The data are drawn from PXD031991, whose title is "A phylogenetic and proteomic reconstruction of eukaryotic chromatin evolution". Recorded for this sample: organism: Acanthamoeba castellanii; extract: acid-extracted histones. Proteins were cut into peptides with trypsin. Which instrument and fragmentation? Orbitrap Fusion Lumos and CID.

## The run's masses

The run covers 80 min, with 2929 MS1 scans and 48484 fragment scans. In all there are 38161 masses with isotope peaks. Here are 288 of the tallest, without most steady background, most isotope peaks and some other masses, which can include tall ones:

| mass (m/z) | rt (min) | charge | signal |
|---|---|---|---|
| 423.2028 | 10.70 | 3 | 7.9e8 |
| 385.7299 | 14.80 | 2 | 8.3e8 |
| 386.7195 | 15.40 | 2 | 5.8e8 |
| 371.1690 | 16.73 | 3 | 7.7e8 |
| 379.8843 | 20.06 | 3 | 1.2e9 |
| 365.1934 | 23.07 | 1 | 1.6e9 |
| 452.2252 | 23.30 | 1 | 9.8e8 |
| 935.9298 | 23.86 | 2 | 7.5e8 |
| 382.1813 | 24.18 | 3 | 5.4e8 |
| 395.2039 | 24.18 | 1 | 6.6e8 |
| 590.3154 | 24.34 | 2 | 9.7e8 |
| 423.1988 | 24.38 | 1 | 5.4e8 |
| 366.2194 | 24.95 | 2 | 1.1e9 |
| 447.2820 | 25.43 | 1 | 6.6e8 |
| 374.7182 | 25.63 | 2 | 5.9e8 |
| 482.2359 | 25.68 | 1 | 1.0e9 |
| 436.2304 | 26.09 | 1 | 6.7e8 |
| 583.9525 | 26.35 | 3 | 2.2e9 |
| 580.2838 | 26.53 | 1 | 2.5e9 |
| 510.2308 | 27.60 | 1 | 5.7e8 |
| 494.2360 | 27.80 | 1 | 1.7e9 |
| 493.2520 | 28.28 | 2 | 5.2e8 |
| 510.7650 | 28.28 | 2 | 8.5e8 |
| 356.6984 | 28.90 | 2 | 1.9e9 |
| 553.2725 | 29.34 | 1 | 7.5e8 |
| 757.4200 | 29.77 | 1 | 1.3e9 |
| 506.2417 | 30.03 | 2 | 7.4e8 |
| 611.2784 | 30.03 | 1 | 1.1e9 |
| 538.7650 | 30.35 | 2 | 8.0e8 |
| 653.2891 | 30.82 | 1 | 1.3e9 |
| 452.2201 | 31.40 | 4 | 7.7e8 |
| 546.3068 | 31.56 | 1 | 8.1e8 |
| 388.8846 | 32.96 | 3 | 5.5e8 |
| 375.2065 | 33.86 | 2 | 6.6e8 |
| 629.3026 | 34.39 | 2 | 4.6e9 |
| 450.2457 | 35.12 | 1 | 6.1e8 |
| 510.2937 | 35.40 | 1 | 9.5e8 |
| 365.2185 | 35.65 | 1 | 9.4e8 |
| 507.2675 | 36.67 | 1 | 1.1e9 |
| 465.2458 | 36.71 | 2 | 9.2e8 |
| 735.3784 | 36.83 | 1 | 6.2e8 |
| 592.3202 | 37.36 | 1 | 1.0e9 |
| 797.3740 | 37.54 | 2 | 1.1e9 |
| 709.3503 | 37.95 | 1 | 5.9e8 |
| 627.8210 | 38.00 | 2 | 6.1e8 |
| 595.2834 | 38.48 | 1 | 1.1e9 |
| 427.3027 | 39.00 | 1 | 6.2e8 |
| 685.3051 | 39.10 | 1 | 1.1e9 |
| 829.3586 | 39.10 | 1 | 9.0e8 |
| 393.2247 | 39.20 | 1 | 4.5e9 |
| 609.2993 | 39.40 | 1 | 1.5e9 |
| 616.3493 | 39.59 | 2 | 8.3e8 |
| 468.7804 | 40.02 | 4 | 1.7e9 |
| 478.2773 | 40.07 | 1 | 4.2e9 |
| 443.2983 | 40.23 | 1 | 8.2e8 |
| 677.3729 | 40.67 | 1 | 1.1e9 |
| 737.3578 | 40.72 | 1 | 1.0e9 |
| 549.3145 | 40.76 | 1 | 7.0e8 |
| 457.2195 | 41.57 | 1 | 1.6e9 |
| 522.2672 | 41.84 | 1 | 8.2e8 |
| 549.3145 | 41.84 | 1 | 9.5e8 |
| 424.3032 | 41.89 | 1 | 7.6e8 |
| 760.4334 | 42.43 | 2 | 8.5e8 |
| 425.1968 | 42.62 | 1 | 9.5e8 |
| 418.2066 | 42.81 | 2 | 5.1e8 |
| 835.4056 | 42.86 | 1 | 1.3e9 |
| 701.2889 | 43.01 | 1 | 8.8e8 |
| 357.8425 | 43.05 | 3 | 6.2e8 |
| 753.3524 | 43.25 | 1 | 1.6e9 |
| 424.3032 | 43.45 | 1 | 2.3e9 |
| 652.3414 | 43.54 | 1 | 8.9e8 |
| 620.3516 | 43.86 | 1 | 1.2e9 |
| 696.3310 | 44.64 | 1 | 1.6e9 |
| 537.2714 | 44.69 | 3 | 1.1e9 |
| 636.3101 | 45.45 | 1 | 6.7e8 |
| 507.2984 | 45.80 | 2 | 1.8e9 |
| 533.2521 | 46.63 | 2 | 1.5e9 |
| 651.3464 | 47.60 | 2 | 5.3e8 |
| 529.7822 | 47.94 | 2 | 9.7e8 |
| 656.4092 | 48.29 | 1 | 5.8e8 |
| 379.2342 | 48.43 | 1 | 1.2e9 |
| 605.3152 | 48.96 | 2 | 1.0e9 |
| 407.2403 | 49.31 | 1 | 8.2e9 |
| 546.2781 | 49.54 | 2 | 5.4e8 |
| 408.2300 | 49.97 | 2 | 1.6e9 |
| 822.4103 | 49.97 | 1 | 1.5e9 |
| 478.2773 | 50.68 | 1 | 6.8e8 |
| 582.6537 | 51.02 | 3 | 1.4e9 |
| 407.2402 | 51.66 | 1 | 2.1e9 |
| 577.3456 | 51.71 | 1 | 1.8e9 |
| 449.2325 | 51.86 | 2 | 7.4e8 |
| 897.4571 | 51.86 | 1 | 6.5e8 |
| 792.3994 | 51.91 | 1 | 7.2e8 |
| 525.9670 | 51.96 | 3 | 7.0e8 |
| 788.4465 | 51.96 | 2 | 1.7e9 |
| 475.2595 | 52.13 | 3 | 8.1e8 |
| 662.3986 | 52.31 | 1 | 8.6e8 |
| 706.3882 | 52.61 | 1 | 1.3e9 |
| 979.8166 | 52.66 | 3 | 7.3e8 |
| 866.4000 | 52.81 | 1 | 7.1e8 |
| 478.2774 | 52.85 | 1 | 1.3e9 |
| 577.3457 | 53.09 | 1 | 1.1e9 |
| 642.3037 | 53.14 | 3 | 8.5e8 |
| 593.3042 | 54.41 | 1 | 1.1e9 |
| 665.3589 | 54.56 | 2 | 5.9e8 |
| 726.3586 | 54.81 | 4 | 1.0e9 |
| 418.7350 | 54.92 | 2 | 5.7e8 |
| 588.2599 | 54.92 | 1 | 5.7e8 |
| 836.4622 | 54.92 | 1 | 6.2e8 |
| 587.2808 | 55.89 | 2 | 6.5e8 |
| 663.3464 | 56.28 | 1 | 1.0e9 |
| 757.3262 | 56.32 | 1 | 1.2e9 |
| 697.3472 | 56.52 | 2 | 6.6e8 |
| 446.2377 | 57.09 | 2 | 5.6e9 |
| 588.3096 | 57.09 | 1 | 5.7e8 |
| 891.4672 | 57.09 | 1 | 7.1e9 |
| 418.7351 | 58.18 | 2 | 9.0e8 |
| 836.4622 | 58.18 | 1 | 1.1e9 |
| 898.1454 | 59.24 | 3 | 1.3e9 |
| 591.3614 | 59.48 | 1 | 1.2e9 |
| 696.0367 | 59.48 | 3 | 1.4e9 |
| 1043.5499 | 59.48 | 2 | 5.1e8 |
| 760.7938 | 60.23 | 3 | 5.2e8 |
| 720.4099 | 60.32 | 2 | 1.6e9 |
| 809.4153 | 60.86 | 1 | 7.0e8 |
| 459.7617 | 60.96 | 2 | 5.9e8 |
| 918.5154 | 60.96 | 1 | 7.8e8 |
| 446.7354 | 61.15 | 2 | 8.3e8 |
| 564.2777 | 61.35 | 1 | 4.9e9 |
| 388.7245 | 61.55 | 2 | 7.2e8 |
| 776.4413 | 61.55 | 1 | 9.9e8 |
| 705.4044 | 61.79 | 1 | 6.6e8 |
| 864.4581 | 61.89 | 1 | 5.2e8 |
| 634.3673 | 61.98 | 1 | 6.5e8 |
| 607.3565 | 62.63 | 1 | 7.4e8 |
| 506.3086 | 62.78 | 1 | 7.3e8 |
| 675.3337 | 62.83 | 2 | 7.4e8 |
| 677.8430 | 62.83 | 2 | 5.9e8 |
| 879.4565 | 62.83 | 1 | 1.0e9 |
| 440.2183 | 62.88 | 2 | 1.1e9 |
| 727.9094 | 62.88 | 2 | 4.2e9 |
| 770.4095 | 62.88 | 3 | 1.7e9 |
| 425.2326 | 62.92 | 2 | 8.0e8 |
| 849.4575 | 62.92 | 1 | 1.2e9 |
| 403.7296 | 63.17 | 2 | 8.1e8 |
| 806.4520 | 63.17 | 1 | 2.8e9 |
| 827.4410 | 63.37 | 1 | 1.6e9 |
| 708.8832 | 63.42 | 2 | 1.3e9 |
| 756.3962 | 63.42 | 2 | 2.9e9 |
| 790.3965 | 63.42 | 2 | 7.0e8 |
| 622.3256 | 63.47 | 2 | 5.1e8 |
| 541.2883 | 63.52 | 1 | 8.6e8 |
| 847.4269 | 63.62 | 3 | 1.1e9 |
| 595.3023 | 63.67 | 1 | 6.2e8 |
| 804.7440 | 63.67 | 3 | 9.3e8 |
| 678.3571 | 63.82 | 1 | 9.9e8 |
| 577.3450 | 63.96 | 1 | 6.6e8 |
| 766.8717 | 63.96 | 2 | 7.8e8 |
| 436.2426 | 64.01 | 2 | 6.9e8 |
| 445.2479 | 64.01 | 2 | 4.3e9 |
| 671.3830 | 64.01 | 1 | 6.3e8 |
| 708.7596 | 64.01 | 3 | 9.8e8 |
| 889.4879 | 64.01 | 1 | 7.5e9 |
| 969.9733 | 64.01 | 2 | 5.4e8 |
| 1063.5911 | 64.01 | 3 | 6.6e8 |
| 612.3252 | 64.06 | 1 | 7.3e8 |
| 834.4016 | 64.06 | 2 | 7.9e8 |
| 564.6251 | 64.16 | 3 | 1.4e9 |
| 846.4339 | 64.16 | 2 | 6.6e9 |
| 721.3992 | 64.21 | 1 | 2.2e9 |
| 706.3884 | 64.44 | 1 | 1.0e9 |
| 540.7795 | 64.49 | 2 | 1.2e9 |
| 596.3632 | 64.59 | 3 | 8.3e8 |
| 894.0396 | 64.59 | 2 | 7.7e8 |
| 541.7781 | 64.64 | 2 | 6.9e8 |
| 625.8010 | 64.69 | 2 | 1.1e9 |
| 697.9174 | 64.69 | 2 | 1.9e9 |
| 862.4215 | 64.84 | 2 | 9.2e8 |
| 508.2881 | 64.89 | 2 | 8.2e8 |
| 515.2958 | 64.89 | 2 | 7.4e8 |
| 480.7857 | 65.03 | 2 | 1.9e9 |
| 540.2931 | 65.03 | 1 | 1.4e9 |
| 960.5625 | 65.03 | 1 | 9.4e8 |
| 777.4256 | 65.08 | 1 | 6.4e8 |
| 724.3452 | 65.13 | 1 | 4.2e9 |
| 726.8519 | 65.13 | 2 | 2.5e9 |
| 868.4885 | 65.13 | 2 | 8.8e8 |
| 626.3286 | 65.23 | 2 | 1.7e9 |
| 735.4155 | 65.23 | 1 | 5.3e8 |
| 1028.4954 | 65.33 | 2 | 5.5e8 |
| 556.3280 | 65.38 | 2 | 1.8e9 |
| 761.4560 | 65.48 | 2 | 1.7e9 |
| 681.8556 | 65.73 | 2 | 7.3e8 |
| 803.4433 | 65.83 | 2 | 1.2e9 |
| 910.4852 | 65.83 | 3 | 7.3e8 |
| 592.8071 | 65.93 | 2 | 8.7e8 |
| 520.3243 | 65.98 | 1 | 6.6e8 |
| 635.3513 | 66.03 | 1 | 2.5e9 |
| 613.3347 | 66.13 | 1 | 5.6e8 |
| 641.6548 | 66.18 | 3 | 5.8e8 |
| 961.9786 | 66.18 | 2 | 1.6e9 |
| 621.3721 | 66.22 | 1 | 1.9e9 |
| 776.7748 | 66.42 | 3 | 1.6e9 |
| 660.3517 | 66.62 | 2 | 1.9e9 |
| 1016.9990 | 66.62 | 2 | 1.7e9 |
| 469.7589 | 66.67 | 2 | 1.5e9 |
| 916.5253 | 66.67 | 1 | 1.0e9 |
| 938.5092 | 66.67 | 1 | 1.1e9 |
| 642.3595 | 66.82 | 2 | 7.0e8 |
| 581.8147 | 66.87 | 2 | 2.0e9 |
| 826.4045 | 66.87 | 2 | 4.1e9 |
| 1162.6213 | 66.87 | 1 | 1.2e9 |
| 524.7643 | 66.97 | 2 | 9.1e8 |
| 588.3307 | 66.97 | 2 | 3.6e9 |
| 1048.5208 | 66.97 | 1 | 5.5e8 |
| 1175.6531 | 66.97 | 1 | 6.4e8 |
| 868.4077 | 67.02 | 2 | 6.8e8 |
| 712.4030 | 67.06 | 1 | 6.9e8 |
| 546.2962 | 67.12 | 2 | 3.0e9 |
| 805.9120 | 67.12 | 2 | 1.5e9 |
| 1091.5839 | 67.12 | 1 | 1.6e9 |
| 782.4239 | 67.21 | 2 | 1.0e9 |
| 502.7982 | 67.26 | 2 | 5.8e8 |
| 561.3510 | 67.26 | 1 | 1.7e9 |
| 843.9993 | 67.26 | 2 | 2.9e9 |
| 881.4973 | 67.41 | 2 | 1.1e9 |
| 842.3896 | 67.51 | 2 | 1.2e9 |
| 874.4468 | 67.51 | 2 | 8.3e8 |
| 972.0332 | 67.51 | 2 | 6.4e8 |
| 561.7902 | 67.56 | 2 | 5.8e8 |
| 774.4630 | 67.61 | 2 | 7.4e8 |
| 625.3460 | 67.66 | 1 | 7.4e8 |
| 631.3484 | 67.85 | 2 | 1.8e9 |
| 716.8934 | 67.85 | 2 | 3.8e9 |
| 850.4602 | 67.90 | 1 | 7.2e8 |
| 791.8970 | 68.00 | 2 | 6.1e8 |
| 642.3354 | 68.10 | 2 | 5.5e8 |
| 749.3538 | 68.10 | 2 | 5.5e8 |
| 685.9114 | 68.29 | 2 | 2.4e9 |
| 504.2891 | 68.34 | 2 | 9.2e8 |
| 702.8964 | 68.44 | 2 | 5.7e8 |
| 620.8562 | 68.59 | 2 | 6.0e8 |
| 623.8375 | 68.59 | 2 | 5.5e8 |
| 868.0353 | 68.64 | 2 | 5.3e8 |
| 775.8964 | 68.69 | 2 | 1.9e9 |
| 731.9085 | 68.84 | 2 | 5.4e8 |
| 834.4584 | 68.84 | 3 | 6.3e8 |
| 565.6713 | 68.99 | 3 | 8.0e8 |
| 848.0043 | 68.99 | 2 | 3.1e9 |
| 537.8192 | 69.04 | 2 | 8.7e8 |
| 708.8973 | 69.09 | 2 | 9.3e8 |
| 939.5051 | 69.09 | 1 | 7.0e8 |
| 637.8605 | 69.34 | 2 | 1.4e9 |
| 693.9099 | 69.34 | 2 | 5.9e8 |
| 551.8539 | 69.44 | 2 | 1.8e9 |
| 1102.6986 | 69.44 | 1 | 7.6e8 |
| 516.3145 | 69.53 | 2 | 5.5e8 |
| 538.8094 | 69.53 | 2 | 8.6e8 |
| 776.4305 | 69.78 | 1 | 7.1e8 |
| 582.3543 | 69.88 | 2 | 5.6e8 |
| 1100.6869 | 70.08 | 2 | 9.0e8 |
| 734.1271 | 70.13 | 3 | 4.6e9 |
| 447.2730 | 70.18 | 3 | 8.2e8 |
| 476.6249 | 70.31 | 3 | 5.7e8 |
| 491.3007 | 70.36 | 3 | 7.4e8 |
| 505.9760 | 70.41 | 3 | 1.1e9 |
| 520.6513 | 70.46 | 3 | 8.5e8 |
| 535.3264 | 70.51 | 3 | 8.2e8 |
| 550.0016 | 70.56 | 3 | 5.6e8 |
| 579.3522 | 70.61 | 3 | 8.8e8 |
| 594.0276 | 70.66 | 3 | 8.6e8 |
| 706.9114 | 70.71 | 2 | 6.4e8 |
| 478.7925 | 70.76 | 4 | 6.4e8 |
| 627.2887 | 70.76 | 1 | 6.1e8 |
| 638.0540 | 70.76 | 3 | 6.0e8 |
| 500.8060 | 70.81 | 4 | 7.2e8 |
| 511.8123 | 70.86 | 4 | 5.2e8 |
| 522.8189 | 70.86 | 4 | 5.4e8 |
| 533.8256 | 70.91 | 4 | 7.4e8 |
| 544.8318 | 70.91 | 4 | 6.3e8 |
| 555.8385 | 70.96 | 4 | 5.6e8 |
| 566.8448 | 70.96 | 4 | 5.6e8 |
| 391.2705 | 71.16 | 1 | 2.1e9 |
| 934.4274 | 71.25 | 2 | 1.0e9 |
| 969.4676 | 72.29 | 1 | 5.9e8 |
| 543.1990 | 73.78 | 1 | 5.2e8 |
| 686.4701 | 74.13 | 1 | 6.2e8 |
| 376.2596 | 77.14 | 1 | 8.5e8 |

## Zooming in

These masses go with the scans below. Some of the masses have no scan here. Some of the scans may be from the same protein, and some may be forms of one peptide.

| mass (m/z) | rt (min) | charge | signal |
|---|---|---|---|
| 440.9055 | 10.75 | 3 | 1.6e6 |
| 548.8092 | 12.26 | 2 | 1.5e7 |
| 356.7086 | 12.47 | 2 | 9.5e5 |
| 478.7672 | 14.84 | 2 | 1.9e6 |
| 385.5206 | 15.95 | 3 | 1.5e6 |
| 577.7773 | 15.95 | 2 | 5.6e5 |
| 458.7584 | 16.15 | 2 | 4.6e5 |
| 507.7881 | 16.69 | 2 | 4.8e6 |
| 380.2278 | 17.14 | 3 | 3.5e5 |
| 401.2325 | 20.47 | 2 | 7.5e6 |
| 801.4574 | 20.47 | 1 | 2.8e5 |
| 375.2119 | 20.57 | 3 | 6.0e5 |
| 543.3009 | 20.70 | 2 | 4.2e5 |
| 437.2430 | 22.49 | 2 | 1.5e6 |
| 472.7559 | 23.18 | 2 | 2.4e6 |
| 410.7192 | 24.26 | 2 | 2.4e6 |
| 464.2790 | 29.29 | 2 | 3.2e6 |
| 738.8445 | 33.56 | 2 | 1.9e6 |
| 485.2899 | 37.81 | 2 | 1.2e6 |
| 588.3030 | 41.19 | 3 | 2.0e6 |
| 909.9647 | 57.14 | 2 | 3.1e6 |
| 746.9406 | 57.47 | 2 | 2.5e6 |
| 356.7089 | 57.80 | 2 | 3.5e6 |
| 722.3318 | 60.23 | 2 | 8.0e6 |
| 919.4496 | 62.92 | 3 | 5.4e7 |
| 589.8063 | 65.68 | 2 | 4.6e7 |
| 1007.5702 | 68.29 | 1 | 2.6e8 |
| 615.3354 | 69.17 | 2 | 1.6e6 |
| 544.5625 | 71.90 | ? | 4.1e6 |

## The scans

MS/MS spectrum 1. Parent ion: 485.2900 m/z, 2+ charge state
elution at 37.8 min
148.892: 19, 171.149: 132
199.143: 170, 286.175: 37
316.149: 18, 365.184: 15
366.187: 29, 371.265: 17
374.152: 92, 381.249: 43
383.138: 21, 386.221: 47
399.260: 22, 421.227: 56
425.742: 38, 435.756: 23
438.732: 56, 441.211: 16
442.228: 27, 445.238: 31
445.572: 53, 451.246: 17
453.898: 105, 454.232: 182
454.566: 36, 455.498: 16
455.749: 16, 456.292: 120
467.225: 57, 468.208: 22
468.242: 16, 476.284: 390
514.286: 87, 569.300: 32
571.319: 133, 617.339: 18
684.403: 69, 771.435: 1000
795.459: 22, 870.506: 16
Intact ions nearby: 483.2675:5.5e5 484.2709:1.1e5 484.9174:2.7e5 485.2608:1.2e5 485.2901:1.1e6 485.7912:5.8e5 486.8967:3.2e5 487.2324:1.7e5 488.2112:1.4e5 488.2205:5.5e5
Identified fragments:
* 456.29 = y4+
* 571.32 = y5+
* 684.40 = y6+
* 771.44 = y7+
* 386.22 = y7++
* 870.51 = y8+
* 435.76 = y8++
* 199.14 = b2+
* 286.18 = b3+
* 399.26 = b4+
* 514.29 = b5+
* 795.46 = b8+
* 381.25 = b4-H2O+
* 171.15 = a2+
* 371.27 = a4+
* 476.28 = p-H2O++
* 316.15 = SLD internal
Proposed sequence: VVSLDPAIR (confidence 99%)
Source protein: Roadblock/LAMTOR2 domain-containing protein (NVIE_016030, A0A060HKV5, Nitrososphaera viennensis)

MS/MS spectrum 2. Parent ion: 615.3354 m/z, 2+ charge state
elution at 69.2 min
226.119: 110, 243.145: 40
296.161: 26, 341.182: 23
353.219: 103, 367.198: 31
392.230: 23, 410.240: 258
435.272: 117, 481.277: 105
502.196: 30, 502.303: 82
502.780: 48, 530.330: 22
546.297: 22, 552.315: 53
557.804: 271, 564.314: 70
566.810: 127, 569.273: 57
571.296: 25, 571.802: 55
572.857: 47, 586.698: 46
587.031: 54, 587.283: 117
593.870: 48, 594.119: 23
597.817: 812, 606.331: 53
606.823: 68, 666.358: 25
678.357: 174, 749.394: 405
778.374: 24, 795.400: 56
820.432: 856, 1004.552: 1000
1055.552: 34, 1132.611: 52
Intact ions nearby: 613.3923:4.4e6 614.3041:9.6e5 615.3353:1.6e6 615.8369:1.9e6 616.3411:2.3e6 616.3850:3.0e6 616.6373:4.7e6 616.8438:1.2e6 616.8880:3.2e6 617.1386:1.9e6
Identified fragments:
* 435.27 = y3+
* 564.31 = y4+
* 678.36 = y5+
* 749.39 = y6+
* 820.43 = y7+
* 1004.55 = y8+
* 502.78 = y8++
* 1132.61 = y9+
* 566.81 = y9++
* 226.12 = b2+
* 410.24 = b3+
* 481.28 = b4+
* 552.32 = b5+
* 666.36 = b6+
* 795.40 = b7+
* 1055.55 = b9+
* 557.80 = y9-H2O++
* 392.23 = b3-H2O+
* 778.37 = b7-NH3+
* 606.33 = p-H2O++
* 606.82 = p-NH3++
Proposed sequence: PQK[Propionyl]AANEFLR (confidence 90%)
Source protein: Large ribosomal subunit protein uL22 (rpl22p, A0A060HD96, Nitrososphaera viennensis)

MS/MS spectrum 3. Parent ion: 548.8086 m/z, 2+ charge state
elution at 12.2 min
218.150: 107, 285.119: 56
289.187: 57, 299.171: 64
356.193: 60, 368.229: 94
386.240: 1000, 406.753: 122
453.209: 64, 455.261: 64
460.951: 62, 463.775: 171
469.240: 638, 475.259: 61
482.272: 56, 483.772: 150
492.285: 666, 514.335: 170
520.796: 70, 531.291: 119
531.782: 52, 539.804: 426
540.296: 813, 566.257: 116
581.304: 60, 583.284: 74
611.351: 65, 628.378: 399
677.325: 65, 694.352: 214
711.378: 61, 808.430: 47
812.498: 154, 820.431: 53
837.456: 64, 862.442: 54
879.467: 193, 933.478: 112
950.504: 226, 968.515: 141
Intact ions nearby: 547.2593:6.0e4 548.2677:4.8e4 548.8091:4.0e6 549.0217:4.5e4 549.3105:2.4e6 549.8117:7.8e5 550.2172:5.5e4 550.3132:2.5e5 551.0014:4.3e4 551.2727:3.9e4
Identified fragments: no ion series assigned
Proposed sequence: not identified

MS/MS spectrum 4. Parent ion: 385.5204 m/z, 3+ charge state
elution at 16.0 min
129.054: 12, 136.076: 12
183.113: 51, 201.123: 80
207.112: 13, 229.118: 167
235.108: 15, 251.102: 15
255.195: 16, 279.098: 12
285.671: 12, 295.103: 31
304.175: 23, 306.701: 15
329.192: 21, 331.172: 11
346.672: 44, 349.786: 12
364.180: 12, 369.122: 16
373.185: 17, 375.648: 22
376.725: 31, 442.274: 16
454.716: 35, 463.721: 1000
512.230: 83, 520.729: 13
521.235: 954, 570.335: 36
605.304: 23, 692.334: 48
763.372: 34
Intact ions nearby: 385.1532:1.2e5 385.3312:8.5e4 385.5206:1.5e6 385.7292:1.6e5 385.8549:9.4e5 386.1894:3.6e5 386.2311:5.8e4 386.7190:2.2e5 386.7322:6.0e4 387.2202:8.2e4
Identified fragments:
* 605.30 = y5+
* 692.33 = y6+
* 346.67 = y6++
* 763.37 = y7+
* 463.72 = y8++
* 521.24 = y9++
* 229.12 = b2+
* 373.19 = y7-H2O++
* 454.72 = y8-H2O++
* 512.23 = y9-H2O++
* 201.12 = a2+
* 207.11 = YA-CO internal
* 235.11 = YA internal
* 251.10 = DY-CO internal
* 279.10 = DY internal
* 136.08 = immonium Y
Proposed sequence: IDYASSHYAK (confidence 99%)
Source protein: Roadblock/LAMTOR2 domain-containing protein (NVIE_016030, A0A060HKV5, Nitrososphaera viennensis)

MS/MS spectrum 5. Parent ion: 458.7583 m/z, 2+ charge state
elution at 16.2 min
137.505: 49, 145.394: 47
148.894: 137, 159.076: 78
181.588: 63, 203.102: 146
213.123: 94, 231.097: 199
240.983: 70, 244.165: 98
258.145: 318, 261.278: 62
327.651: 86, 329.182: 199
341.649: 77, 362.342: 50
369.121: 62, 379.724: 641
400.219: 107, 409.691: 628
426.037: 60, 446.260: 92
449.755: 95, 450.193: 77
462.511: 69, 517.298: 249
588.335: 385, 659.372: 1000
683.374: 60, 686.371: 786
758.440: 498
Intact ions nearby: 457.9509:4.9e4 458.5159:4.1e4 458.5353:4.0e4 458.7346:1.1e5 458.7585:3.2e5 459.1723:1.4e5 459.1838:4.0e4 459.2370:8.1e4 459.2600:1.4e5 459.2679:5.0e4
Identified fragments:
* 446.26 = y4+
* 517.30 = y5+
* 588.34 = y6+
* 659.37 = y7+
* 758.44 = y8+
* 379.72 = y8++
* 159.08 = b2+
* 258.15 = b3+
* 329.18 = b4+
* 400.22 = b5+
* 449.76 = p-H2O++
Proposed sequence: SAVAAAEVAK (confidence 90%)
Source protein: Small ribosomal subunit protein uS11 (rps11p, A0A060HQE8, Nitrososphaera viennensis)

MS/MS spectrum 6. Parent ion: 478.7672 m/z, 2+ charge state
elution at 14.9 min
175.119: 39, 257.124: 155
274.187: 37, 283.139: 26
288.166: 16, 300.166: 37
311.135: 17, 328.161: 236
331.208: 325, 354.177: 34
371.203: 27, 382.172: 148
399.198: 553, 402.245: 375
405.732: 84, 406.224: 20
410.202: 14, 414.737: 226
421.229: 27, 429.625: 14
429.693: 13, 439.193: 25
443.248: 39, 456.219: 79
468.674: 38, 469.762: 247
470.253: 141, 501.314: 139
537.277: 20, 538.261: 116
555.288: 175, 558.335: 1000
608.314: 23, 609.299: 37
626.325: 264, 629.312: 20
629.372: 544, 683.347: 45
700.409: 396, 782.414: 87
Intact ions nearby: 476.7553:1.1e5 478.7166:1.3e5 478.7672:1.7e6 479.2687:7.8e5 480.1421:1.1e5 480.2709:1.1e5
Identified fragments:
* 175.12 = y1+
* 274.19 = y2+
* 331.21 = y3+
* 402.25 = y4+
* 501.31 = y5+
* 558.34 = y6+
* 629.37 = y7+
* 700.41 = y8+
* 414.74 = y9++
* 443.25 = y10++
* 257.12 = b3+
* 328.16 = b4+
* 399.20 = b5+
* 456.22 = b6+
* 555.29 = b7+
* 626.33 = b8+
* 683.35 = b9+
* 782.41 = b10+
* 406.22 = y9-NH3++
* 311.14 = b4-NH3+
* 382.17 = b5-NH3+
* 439.19 = b6-NH3+
* 537.28 = b7-H2O+
* 538.26 = b7-NH3+
* 608.31 = b8-H2O+
* 609.30 = b8-NH3+
* 300.17 = a4+
* 371.20 = a5+
* 469.76 = p-H2O++
* 470.25 = p-NH3++
Proposed sequence: AGQAAGVAGVR (confidence 99%)
Source protein: 50S ribosomal protein L4p (rpl4p, A0A060HNB3, Nitrososphaera viennensis)

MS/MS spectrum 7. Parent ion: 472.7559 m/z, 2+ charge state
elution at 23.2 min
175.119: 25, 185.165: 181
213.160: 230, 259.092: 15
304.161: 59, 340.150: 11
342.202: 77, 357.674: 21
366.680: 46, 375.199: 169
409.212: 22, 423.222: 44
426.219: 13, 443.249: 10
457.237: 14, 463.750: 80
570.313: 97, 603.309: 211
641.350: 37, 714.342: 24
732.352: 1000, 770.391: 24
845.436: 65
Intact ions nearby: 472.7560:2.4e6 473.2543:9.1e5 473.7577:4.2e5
Identified fragments:
* 175.12 = y1+
* 304.16 = y2+
* 375.20 = y3+
* 603.31 = y5+
* 732.35 = y6+
* 366.68 = y6++
* 845.44 = y7+
* 423.22 = y7++
* 213.16 = b2+
* 342.20 = b3+
* 570.31 = b5+
* 641.35 = b6+
* 770.39 = b7+
* 457.24 = y4-NH3+
* 714.34 = y6-H2O+
* 357.67 = y6-H2O++
* 185.17 = a2+
* 463.75 = p-H2O++
* 259.09 = EE internal
Proposed sequence: VLEEVAER (confidence 90%); else VLELGEER (confidence 5%)
Different peptides fit this precursor.
Source protein: Archaeal histone (NVIE_010150, A0A060HNU7, Nitrososphaera viennensis)

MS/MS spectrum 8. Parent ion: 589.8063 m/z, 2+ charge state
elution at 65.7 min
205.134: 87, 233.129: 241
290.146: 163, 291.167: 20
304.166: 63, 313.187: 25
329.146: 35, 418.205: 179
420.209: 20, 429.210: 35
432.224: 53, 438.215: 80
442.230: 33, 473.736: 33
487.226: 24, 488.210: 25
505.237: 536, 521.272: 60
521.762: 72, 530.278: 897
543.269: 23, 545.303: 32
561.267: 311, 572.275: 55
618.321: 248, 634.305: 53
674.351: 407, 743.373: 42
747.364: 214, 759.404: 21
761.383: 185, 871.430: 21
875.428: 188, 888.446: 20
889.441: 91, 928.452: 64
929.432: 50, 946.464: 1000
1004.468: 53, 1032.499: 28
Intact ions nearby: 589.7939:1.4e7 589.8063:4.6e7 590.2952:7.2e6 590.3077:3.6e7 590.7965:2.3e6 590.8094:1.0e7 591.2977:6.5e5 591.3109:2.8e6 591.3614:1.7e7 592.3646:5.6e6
Identified fragments:
* 561.27 = y5+
* 674.35 = y6+
* 761.38 = y7+
* 875.43 = y8+
* 438.22 = y8++
* 743.37 = y7-H2O+
* 429.21 = y8-H2O++
Proposed sequence: FRNSIGNSQR (confidence 80%); else anything else (confidence 20%)

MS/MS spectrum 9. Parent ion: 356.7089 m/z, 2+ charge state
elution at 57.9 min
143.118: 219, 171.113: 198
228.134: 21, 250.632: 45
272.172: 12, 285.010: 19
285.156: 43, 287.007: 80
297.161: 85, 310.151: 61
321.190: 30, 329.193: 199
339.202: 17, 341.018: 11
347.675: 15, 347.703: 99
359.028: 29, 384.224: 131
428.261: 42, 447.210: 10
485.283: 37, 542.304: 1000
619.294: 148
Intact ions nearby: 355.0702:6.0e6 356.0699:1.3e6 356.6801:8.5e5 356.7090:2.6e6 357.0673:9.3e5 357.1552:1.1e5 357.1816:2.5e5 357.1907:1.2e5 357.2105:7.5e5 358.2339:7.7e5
Identified fragments:
* 272.17 = y2+
* 329.19 = y3+
* 428.26 = y4+
* 485.28 = y5+
* 542.30 = y6+
* 321.19 = y7++
* 171.11 = b2+
* 228.13 = b3+
* 285.16 = b4+
* 384.22 = b5+
* 143.12 = a2+
* 347.70 = p-H2O++
Proposed sequence: AVGGVGPR (confidence 99%)
Source protein: Small ribosomal subunit protein uS11 (rps11p, A0A060HQE8, Nitrososphaera viennensis)

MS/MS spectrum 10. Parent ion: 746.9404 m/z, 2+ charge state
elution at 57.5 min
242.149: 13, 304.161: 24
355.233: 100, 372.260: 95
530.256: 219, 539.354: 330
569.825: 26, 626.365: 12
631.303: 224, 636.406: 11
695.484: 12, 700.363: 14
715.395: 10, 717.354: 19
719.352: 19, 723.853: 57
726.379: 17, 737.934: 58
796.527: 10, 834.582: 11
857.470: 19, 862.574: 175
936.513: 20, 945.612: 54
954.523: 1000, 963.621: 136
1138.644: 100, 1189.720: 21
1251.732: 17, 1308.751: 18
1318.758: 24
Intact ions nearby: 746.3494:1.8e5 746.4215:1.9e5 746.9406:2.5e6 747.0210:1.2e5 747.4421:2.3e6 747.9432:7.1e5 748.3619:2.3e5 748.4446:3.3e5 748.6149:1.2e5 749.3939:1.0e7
Identified fragments:
* 304.16 = y2+
* 530.26 = y4+
* 631.30 = y5+
* 857.47 = y7+
* 954.52 = y8+
* 1138.64 = y9+
* 569.83 = y9++
* 1251.73 = y10+
* 626.37 = y10++
* 1308.75 = y11+
* 242.15 = b2+
* 355.23 = b3+
* 539.35 = b4+
* 636.41 = b5+
* 862.57 = b7+
* 963.62 = b8+
* 1189.72 = b10+
* 1318.76 = b11+
* 726.38 = y6-H2O+
* 936.51 = y8-H2O+
* 945.61 = b8-H2O+
* 834.58 = a7+
* 737.93 = p-H2O++
Proposed sequence: [Propionyl]-KGLK[Propionyl]PLLTPEER (confidence 60%); else K[Propionyl]GLK[Propionyl]PLLTPEER (confidence 30%)
The fragments leave the site open.
Source protein: Roadblock/LAMTOR2 domain-containing protein (NVIE_016030, A0A060HKV5, Nitrososphaera viennensis)

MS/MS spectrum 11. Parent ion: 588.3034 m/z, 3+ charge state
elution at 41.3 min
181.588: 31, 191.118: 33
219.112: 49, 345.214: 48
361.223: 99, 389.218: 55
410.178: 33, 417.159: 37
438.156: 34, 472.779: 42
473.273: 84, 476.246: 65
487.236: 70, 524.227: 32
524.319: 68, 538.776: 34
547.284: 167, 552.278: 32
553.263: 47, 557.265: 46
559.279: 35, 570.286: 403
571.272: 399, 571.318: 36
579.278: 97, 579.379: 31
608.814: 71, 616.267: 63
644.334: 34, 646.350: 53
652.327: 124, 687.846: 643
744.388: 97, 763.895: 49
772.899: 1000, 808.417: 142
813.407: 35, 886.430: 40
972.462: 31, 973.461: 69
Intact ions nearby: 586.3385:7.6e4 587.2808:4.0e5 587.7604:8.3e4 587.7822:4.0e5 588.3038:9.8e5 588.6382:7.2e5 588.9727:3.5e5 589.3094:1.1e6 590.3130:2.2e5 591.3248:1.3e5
Identified fragments:
* 476.25 = y4+
* 547.28 = y5+
* 646.35 = y6+
* 472.78 = y9++
* 652.33 = y12++
* 687.85 = y13++
* 744.39 = y14++
* 772.90 = y15++
* 808.42 = y16++
* 219.11 = b2+
* 389.22 = b4+
* 559.28 = b11++
* 608.81 = b12++
* 644.33 = b13++
* 763.90 = y15-H2O++
* 191.12 = a2+
* 361.22 = a4+
Proposed sequence: FAGIADEDGKLVATAER (confidence 99%)
Source protein: Roadblock/LAMTOR2 domain-containing protein (NVIE_016030, A0A060HKV5, Nitrososphaera viennensis)

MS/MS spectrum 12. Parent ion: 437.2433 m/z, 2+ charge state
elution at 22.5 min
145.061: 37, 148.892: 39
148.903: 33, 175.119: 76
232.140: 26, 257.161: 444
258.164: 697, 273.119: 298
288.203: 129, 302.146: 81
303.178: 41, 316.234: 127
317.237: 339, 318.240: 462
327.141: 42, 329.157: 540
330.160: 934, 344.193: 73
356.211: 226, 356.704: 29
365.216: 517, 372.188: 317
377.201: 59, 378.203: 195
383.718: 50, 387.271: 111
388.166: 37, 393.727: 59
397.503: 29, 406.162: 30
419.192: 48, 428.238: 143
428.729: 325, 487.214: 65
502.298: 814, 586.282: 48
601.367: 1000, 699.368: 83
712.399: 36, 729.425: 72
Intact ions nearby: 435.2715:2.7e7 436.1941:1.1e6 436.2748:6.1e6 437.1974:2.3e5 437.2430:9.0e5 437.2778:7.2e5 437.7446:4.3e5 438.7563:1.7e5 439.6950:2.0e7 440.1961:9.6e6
Identified fragments:
* 175.12 = y1+
* 288.20 = y2+
* 387.27 = y3+
* 502.30 = y4+
* 601.37 = y5+
* 729.43 = y6+
* 365.22 = y6++
* 393.73 = y7++
* 145.06 = b2+
* 273.12 = b3+
* 372.19 = b4+
* 487.21 = b5+
* 586.28 = b6+
* 699.37 = b7+
* 712.40 = y6-NH3+
* 356.21 = y6-H2O++
* 356.70 = y6-NH3++
* 344.19 = a4+
* 428.24 = p-H2O++
* 428.73 = p-NH3++
Proposed sequence: SGQVDVLR (confidence 99%)
Source protein: Uncharacterized protein (NVIE_022490, A0A060HMY1, Nitrososphaera viennensis)

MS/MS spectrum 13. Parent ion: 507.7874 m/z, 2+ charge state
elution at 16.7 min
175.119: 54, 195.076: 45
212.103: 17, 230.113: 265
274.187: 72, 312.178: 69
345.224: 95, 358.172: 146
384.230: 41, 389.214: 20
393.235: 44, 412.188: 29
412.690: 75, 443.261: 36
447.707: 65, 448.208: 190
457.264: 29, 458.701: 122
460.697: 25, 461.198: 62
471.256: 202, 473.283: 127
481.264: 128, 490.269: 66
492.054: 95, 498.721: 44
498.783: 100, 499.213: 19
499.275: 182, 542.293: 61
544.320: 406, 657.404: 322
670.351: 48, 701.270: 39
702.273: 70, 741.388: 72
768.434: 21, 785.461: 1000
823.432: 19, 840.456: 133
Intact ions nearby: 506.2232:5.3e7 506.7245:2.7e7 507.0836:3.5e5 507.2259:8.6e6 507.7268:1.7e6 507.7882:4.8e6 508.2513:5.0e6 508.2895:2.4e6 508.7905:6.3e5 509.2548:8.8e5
Identified fragments:
* 175.12 = y1+
* 274.19 = y2+
* 345.22 = y3+
* 473.28 = y4+
* 544.32 = y5+
* 657.40 = y6+
* 785.46 = y7+
* 393.24 = y7++
* 457.26 = y8++
* 230.11 = b2+
* 358.17 = b3+
* 471.26 = b4+
* 542.29 = b5+
* 670.35 = b6+
* 741.39 = b7+
* 840.46 = b8+
* 768.43 = y7-NH3+
* 212.10 = b2-H2O+
* 823.43 = b8-NH3+
* 443.26 = a4+
* 498.78 = p-H2O++
* 499.28 = p-NH3++
Proposed sequence: TQQIAQAVR (confidence 99%)
Source protein: DUF541 domain-containing protein (NVIE_006880, A0A060HH59, Nitrososphaera viennensis)

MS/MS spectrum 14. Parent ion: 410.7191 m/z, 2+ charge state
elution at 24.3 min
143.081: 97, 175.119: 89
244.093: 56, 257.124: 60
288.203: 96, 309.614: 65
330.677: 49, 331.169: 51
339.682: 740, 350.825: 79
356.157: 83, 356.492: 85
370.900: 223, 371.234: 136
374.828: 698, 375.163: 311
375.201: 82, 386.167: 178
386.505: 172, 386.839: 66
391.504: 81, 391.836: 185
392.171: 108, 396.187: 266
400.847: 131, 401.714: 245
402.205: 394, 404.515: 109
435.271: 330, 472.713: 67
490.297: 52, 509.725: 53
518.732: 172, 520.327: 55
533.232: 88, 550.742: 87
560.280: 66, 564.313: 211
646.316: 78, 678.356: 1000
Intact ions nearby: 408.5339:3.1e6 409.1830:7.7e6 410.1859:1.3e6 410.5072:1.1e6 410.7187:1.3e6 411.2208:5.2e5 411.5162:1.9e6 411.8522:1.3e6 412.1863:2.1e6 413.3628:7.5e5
Against scan 2, this peptide measures about 409.23 Da lighter. Shared peaks include that scan's y3+, y4+ and y5+. Shifted by that mass: scan 2's b5+ to 143.08 (b2+ here), b6+ to 257.12 (b3+ here), b7+ to 386.17 (b4+ here), b9+ to 646.32 (b6+ here).
Identified fragments:
* 175.12 = y1+
* 288.20 = y2+
* 435.27 = y3+
* 564.31 = y4+
* 678.36 = y5+
* 339.68 = y5++
* 375.20 = y6++
* 143.08 = b2+
* 257.12 = b3+
* 386.17 = b4+
* 533.23 = b5+
* 646.32 = b6+
* 330.68 = y5-H2O++
* 331.17 = y5-NH3++
* 401.71 = p-H2O++
* 402.21 = p-NH3++
* 244.09 = NE internal
Proposed sequence: AANEFLR (confidence 98%)
Source protein: Large ribosomal subunit protein uL22 (rpl22p, A0A060HD96, Nitrososphaera viennensis)

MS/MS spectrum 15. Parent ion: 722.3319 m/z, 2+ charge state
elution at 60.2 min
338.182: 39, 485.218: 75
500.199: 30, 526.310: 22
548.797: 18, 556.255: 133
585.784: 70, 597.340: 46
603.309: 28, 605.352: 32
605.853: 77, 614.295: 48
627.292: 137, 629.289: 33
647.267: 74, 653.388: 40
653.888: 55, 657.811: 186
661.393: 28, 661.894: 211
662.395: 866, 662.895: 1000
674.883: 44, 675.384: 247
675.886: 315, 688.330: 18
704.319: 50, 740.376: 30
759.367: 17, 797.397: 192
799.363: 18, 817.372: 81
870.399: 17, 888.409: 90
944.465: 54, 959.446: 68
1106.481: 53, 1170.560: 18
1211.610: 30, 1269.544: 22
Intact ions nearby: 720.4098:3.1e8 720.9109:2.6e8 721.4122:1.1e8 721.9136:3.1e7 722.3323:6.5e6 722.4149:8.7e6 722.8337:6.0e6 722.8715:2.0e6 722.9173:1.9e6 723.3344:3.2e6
Identified fragments:
* 338.18 = y2+
* 485.22 = y3+
* 556.26 = y4+
* 627.29 = y5+
* 740.38 = y6+
* 797.40 = y7+
* 944.47 = y8+
* 1170.56 = y10+
* 585.78 = y10++
* 614.30 = y11++
* 657.81 = y12++
* 500.20 = b5+
* 647.27 = b6+
* 817.37 = b8+
* 888.41 = b9+
* 959.45 = b10+
* 1106.48 = b11+
* 1269.54 = b12+
* 799.36 = b8-H2O+
* 870.40 = b9-H2O+
Proposed sequence: [Acetyl]-SSGPEFGLAAM[Oxidation]YR (confidence 99%)
Source protein: Archaeal histone (NVIE_010150, A0A060HNU7, Nitrososphaera viennensis)

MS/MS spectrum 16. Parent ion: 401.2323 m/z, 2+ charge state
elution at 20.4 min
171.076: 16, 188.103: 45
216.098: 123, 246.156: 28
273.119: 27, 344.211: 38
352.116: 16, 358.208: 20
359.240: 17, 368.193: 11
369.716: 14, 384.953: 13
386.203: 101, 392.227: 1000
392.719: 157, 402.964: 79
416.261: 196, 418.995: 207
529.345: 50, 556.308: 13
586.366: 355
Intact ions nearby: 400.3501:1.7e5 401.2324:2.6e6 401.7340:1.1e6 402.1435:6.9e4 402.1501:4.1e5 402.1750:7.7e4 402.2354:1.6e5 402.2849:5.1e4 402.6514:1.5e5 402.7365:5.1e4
Identified fragments:
* 246.16 = y2+
* 359.24 = y3+
* 416.26 = y4+
* 529.35 = y5+
* 586.37 = y6+
* 344.21 = y7++
* 216.10 = b2+
* 273.12 = b3+
* 386.20 = b4+
* 556.31 = b6+
* 368.19 = b4-H2O+
* 188.10 = a2+
* 358.21 = a4+
* 392.23 = p-H2O++
* 392.72 = p-NH3++
Proposed sequence: NTGLGIAR (confidence 99%)
Source protein: 50S ribosomal protein L4p (rpl4p, A0A060HNB3, Nitrososphaera viennensis)

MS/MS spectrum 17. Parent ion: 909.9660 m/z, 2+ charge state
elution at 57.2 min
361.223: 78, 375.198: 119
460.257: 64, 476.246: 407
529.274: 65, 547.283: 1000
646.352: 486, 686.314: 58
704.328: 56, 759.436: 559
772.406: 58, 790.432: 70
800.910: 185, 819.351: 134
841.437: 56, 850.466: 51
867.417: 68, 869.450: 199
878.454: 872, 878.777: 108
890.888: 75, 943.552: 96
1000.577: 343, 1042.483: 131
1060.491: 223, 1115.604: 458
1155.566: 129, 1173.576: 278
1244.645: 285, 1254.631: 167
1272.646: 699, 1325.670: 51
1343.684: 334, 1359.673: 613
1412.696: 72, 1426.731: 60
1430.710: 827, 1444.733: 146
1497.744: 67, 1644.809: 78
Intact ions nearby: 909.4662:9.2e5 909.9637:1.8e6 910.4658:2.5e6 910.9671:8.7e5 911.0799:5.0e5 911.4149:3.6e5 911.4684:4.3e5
Compared with scan 11, this peptide measures about 56.03 Da heavier. The peaks in common include that scan's y4+, y5+ and y6+. Moved by the same mass, divided by the ion's charge: scan 11's y14++ to 772.41, y15++ to 800.91.
Identified fragments:
* 375.20 = y3+
* 476.25 = y4+
* 547.28 = y5+
* 646.35 = y6+
* 759.44 = y7+
* 943.55 = y8+
* 1000.58 = y9+
* 1115.60 = y10+
* 1244.65 = y11+
* 1359.67 = y12+
* 1430.71 = y13+
* 772.41 = y14++
* 800.91 = y15++
* 460.26 = b5+
* 704.33 = b7+
* 819.35 = b8+
* 1060.49 = b10+
* 1173.58 = b11+
* 1272.65 = b12+
* 1343.68 = b13+
* 1444.73 = b14+
* 1644.81 = b16+
* 529.27 = y5-H2O+
* 1412.70 = y13-H2O+
* 686.31 = b7-H2O+
* 1042.48 = b10-H2O+
* 1155.57 = b11-H2O+
* 1254.63 = b12-H2O+
* 1325.67 = b13-H2O+
* 1426.73 = b14-H2O+
* 1497.74 = b15-H2O+
Proposed sequence: FAGIADEDGK[Propionyl]LVATAER (confidence 70%); else anything else (confidence 30%)
Source protein: Roadblock/LAMTOR2 domain-containing protein (NVIE_016030, A0A060HKV5, Nitrososphaera viennensis), if the peptide is right

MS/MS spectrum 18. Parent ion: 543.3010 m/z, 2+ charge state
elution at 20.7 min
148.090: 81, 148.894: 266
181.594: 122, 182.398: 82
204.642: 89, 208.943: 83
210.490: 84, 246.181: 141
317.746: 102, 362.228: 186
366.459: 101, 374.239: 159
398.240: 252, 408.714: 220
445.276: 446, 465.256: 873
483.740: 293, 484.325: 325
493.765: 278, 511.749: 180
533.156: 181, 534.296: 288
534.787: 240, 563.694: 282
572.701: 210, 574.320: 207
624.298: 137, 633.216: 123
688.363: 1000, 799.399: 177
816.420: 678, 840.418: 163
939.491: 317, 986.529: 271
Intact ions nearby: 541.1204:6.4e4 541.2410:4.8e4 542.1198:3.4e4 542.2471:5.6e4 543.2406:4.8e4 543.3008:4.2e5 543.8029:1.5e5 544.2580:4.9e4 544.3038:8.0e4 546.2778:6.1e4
Identified fragments:
* 246.18 = y2+
* 374.24 = y3+
* 445.28 = y4+
* 574.32 = y5+
* 688.36 = y6+
* 816.42 = y7+
* 408.71 = y7++
* 465.26 = y8++
* 986.53 = y9+
* 493.77 = y9++
* 398.24 = b4+
* 840.42 = b8+
* 939.49 = b9+
* 799.40 = y7-NH3+
* 624.30 = b6-NH3+
* 534.30 = p-H2O++
* 534.79 = p-NH3++
Proposed sequence: VGLQNEAQVK (confidence 99%)
Source protein: CoA-binding protein (NVIE_003120, A0A060HMT2, Nitrososphaera viennensis)

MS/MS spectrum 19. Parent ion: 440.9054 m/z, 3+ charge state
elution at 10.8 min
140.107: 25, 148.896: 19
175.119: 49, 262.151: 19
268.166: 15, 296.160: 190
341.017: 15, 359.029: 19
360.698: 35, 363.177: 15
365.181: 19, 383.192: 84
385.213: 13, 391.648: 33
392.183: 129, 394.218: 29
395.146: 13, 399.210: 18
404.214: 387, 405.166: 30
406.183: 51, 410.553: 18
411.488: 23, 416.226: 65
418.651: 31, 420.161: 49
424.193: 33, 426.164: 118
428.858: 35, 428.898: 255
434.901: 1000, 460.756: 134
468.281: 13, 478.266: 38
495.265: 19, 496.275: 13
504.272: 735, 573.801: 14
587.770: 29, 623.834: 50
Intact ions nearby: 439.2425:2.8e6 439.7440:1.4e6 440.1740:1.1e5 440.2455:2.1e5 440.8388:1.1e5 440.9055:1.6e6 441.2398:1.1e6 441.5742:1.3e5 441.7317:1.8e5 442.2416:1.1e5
Identified fragments:
* 175.12 = y1+
* 262.15 = y2+
* 399.21 = y3+
* 360.70 = y5++
* 404.21 = y6++
* 460.76 = y7++
* 504.27 = y8++
* 573.80 = b9++
* 495.27 = y8-H2O++
* 296.16 = b2-H2O+
* 383.19 = b3-H2O+
* 496.28 = b4-H2O+
* 434.90 = p-H2O+++
Proposed sequence: EK[Propionyl]SISHK[Propionyl]HSR (confidence 90%)
Source protein: Large ribosomal subunit protein uL22 (rpl22p, A0A060HD96, Nitrososphaera viennensis)

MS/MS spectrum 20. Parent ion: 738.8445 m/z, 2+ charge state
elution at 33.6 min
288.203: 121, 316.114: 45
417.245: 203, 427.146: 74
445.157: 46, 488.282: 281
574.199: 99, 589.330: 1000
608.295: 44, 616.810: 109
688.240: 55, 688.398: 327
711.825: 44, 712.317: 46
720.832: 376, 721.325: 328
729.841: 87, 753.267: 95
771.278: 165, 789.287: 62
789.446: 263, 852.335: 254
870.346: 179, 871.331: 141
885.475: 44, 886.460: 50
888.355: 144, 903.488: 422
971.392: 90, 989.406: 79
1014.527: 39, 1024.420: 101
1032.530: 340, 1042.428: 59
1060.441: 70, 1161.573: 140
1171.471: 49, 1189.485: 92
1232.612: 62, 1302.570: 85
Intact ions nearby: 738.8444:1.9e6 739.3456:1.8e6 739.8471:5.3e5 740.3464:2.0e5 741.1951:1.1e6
Identified fragments:
* 288.20 = y2+
* 417.25 = y3+
* 488.28 = y4+
* 589.33 = y5+
* 688.40 = y6+
* 789.45 = y7+
* 903.49 = y8+
* 1032.53 = y9+
* 1161.57 = y10+
* 1232.61 = y11+
* 616.81 = y11++
* 316.11 = b3+
* 445.16 = b4+
* 574.20 = b5+
* 688.24 = b6+
* 789.29 = b7+
* 888.36 = b8+
* 989.41 = b9+
* 1060.44 = b10+
* 1189.49 = b11+
* 1302.57 = b12+
* 885.48 = y8-H2O+
* 886.46 = y8-NH3+
* 1014.53 = y9-H2O+
* 608.30 = y11-NH3++
* 427.15 = b4-H2O+
* 771.28 = b7-H2O+
* 870.35 = b8-H2O+
* 871.33 = b8-NH3+
* 971.39 = b9-H2O+
* 1042.43 = b10-H2O+
* 1171.47 = b11-H2O+
* 729.84 = p-H2O++
Proposed sequence: EDAEENTVTAEIR (confidence 99%)
Source protein: Protein GrpE (grpE, A0A060HU74, Nitrososphaera viennensis)

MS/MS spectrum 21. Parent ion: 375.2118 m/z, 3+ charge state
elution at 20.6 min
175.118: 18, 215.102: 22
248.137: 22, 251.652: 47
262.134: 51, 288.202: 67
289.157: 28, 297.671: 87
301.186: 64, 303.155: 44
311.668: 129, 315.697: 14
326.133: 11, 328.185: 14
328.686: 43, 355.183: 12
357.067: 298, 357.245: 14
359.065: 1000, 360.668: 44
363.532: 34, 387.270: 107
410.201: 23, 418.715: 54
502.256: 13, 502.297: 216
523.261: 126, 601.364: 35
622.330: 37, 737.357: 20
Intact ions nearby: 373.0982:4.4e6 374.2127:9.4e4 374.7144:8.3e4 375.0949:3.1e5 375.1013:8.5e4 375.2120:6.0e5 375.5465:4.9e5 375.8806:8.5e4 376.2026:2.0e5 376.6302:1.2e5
Compared with scan 12, this peptide measures about 250.14 Da heavier. The peaks in common include scan 12's y1+, y2+, y3+, y4+ and y5+. Moved by the same mass: that scan's b3+ to 523.26 (b5+ here), b4+ to 622.33 (b6+ here), b5+ to 737.36 (b7+ here).
Identified fragments:
* 175.12 = y1+
* 288.20 = y2+
* 387.27 = y3+
* 502.30 = y4+
* 251.65 = y4++
* 601.36 = y5+
* 301.19 = y5++
* 523.26 = b5+
* 262.13 = b5++
* 622.33 = b6+
* 311.67 = b6++
* 737.36 = b7+
* 418.72 = b8++
* 303.16 = b6-NH3++
* 360.67 = b7-NH3++
* 410.20 = b8-NH3++
* 215.10 = VD internal
* 328.19 = DVL internal
Proposed sequence: LHSGQVDVLR (confidence 99%)
Source protein: Uncharacterized protein (NVIE_022490, A0A060HMY1, Nitrososphaera viennensis)

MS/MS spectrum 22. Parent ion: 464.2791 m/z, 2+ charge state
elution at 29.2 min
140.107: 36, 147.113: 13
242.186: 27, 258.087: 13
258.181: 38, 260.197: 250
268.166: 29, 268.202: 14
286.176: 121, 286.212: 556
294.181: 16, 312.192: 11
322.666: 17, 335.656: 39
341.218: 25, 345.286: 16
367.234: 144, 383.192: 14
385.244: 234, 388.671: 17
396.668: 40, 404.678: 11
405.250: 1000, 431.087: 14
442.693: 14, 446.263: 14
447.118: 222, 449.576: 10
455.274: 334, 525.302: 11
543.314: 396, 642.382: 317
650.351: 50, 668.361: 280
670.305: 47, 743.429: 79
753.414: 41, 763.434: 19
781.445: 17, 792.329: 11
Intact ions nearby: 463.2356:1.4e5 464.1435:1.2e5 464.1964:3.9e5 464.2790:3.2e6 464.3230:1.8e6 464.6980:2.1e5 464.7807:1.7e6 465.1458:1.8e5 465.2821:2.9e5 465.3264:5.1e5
Identified fragments:
* 147.11 = y1+
* 260.20 = y2+
* 446.26 = y4+
* 543.31 = y5+
* 642.38 = y6+
* 743.43 = y7+
* 286.18 = b2+
* 385.24 = b3+
* 668.36 = b6+
* 781.45 = b7+
* 242.19 = y2-H2O+
* 525.30 = y5-H2O+
* 268.17 = b2-H2O+
* 367.23 = b3-H2O+
* 650.35 = b6-H2O+
* 763.43 = b7-H2O+
* 258.18 = a2+
* 455.27 = p-H2O++
* 383.19 = VPAD internal
Proposed sequence: K[Propionyl]TVPADLK (confidence 65%); else [Propionyl]-KTVPADLK (confidence 20%)
The fragments leave the site open.
Source protein: Uncharacterized protein (NVIE_022490, A0A060HMY1, Nitrososphaera viennensis)

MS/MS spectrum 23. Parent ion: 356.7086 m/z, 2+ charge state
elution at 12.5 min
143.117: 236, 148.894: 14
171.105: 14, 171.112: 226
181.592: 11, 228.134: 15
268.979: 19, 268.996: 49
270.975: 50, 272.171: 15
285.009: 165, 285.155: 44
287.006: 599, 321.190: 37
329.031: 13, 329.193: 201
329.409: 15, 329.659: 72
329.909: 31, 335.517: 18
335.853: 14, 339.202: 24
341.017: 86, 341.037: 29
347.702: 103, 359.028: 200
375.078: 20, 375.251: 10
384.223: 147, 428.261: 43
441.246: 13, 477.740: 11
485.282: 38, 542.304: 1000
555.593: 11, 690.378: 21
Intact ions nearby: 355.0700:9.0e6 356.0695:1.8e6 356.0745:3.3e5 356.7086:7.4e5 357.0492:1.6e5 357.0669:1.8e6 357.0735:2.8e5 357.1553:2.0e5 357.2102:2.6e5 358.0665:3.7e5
The same precursor as scan 9, but 45 min earlier. Shared peaks include scan 9's b4+, b5+, y2+, y3+, y4+, y5+, y6+ and y7++.
Identified fragments:
* 272.17 = y2+
* 329.19 = y3+
* 428.26 = y4+
* 485.28 = y5+
* 542.30 = y6+
* 321.19 = y7++
* 171.11 = b2+
* 228.13 = b3+
* 285.16 = b4+
* 384.22 = b5+
* 441.25 = b6+
* 143.12 = a2+
* 347.70 = p-H2O++
Proposed sequence: AVGGVGPR (confidence 99%)
Source protein: Small ribosomal subunit protein uS11 (rps11p, A0A060HQE8, Nitrososphaera viennensis)

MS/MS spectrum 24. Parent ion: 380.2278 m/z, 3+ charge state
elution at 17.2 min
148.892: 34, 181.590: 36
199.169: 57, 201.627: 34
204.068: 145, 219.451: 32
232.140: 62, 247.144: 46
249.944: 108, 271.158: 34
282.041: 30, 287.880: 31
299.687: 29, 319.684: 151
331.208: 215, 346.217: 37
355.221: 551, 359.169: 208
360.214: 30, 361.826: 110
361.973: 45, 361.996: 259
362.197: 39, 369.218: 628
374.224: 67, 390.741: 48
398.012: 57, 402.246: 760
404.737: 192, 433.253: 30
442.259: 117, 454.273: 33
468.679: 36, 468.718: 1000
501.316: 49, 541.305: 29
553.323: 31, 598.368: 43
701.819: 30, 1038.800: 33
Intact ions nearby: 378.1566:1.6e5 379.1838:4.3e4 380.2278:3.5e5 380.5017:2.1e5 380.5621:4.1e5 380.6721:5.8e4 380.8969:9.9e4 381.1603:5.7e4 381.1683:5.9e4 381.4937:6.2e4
Identified fragments:
* 232.14 = y2+
* 331.21 = y3+
* 402.25 = y4+
* 201.63 = y4++
* 501.32 = y5+
* 598.37 = y6+
* 299.69 = y6++
* 442.26 = y8++
* 541.31 = b4+
* 271.16 = b4++
* 319.68 = b5++
* 369.22 = b6++
* 404.74 = b7++
* 454.27 = b8++
* 433.25 = y8-H2O++
* 360.21 = b6-H2O++
* 374.22 = p-H2O+++
Proposed sequence: AK[Propionyl]REPVAVGR (confidence 60%); else anything else (confidence 40%)
Source protein: Nitrogen regulatory protein P-II (NVIE_014570, A0A060HJJ5, Nitrososphaera viennensis), if the peptide is right

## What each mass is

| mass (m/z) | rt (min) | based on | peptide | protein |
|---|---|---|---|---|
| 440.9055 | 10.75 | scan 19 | EK[Propionyl]SISHK[Propionyl]HSR | rpl22p |
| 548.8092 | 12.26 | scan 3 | unknown | - |
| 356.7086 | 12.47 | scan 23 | AVGGVGPR | rps11p |
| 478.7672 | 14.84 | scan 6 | AGQAAGVAGVR | rpl4p |
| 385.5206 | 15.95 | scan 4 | IDYASSHYAK | Roadblock/LAMTOR2 domain-containing protein (A0A060HKV5) |
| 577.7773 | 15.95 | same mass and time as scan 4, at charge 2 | IDYASSHYAK | Roadblock/LAMTOR2 domain-containing protein (A0A060HKV5) |
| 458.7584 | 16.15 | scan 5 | SAVAAAEVAK | rps11p |
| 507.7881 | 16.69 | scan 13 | TQQIAQAVR | DUF541 domain-containing protein (A0A060HH59) |
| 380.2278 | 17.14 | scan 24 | AK[Propionyl]REPVAVGR (uncertain) | Nitrogen regulatory protein P-II (A0A060HJJ5), if the peptide is right |
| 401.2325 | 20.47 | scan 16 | NTGLGIAR | rpl4p |
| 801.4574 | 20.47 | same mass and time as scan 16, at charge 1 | NTGLGIAR | rpl4p |
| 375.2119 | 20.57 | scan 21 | LHSGQVDVLR | Uncharacterized protein (A0A060HMY1) |
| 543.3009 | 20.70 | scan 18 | VGLQNEAQVK | CoA-binding protein (A0A060HMT2) |
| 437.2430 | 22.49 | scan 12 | SGQVDVLR | Uncharacterized protein (A0A060HMY1) |
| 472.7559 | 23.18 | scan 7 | VLEEVAER | Archaeal histone (A0A060HNU7) |
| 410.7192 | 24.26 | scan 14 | AANEFLR | rpl22p |
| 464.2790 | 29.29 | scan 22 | K[Propionyl]TVPADLK (site uncertain) | Uncharacterized protein (A0A060HMY1) |
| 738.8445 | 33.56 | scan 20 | EDAEENTVTAEIR | grpE |
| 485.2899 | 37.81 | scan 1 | VVSLDPAIR | Roadblock/LAMTOR2 domain-containing protein (A0A060HKV5) |
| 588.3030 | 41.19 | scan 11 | FAGIADEDGKLVATAER | Roadblock/LAMTOR2 domain-containing protein (A0A060HKV5) |
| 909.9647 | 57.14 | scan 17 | FAGIADEDGK[Propionyl]LVATAER (uncertain) | Roadblock/LAMTOR2 domain-containing protein (A0A060HKV5), if the peptide is right |
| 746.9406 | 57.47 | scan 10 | [Propionyl]-KGLK[Propionyl]PLLTPEER (site uncertain) | Roadblock/LAMTOR2 domain-containing protein (A0A060HKV5) |
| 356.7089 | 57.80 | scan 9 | AVGGVGPR | rps11p |
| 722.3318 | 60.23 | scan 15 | [Acetyl]-SSGPEFGLAAM[Oxidation]YR | Archaeal histone (A0A060HNU7) |
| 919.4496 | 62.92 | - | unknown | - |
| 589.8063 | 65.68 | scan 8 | FRNSIGNSQR (uncertain) | - |
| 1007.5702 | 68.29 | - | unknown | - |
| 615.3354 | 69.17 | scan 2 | PQK[Propionyl]AANEFLR | rpl22p |
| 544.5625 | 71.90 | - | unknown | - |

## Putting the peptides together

- Scans 1, 4, 10 and 11: 4 peptides of Roadblock/LAMTOR2 domain-containing protein (NVIE_016030, A0A060HKV5, Nitrososphaera viennensis). These scans cover residues 14-51 and 75-84 of its 136 residues. Scan 17 may belong here too.
- Scans 2, 14 and 19: 3 peptides of Large ribosomal subunit protein uL22 (rpl22p, A0A060HD96, Nitrososphaera viennensis). These scans cover residues 25-34 and 87-96 of its 159 residues.
- Scans 5, 9 and 23: 2 peptides of Small ribosomal subunit protein uS11 (rps11p, A0A060HQE8, Nitrososphaera viennensis). These scans cover residues 61-70 and 83-90 of its 135 residues.
- Scans 6 and 16: 2 peptides of 50S ribosomal protein L4p (rpl4p, A0A060HNB3, Nitrososphaera viennensis). These scans cover residues 67-74 and 86-96 of its 273 residues.
- Scans 7 and 15: 2 peptides of Archaeal histone (NVIE_010150, A0A060HNU7, Nitrososphaera viennensis). These scans cover residues 2-14 and 35-42 of its 74 residues.
- Scans 12, 21 and 22: 3 peptides of Uncharacterized protein (NVIE_022490, A0A060HMY1, Nitrososphaera viennensis). These scans cover residues 10-17 and 60-69 of its 73 residues.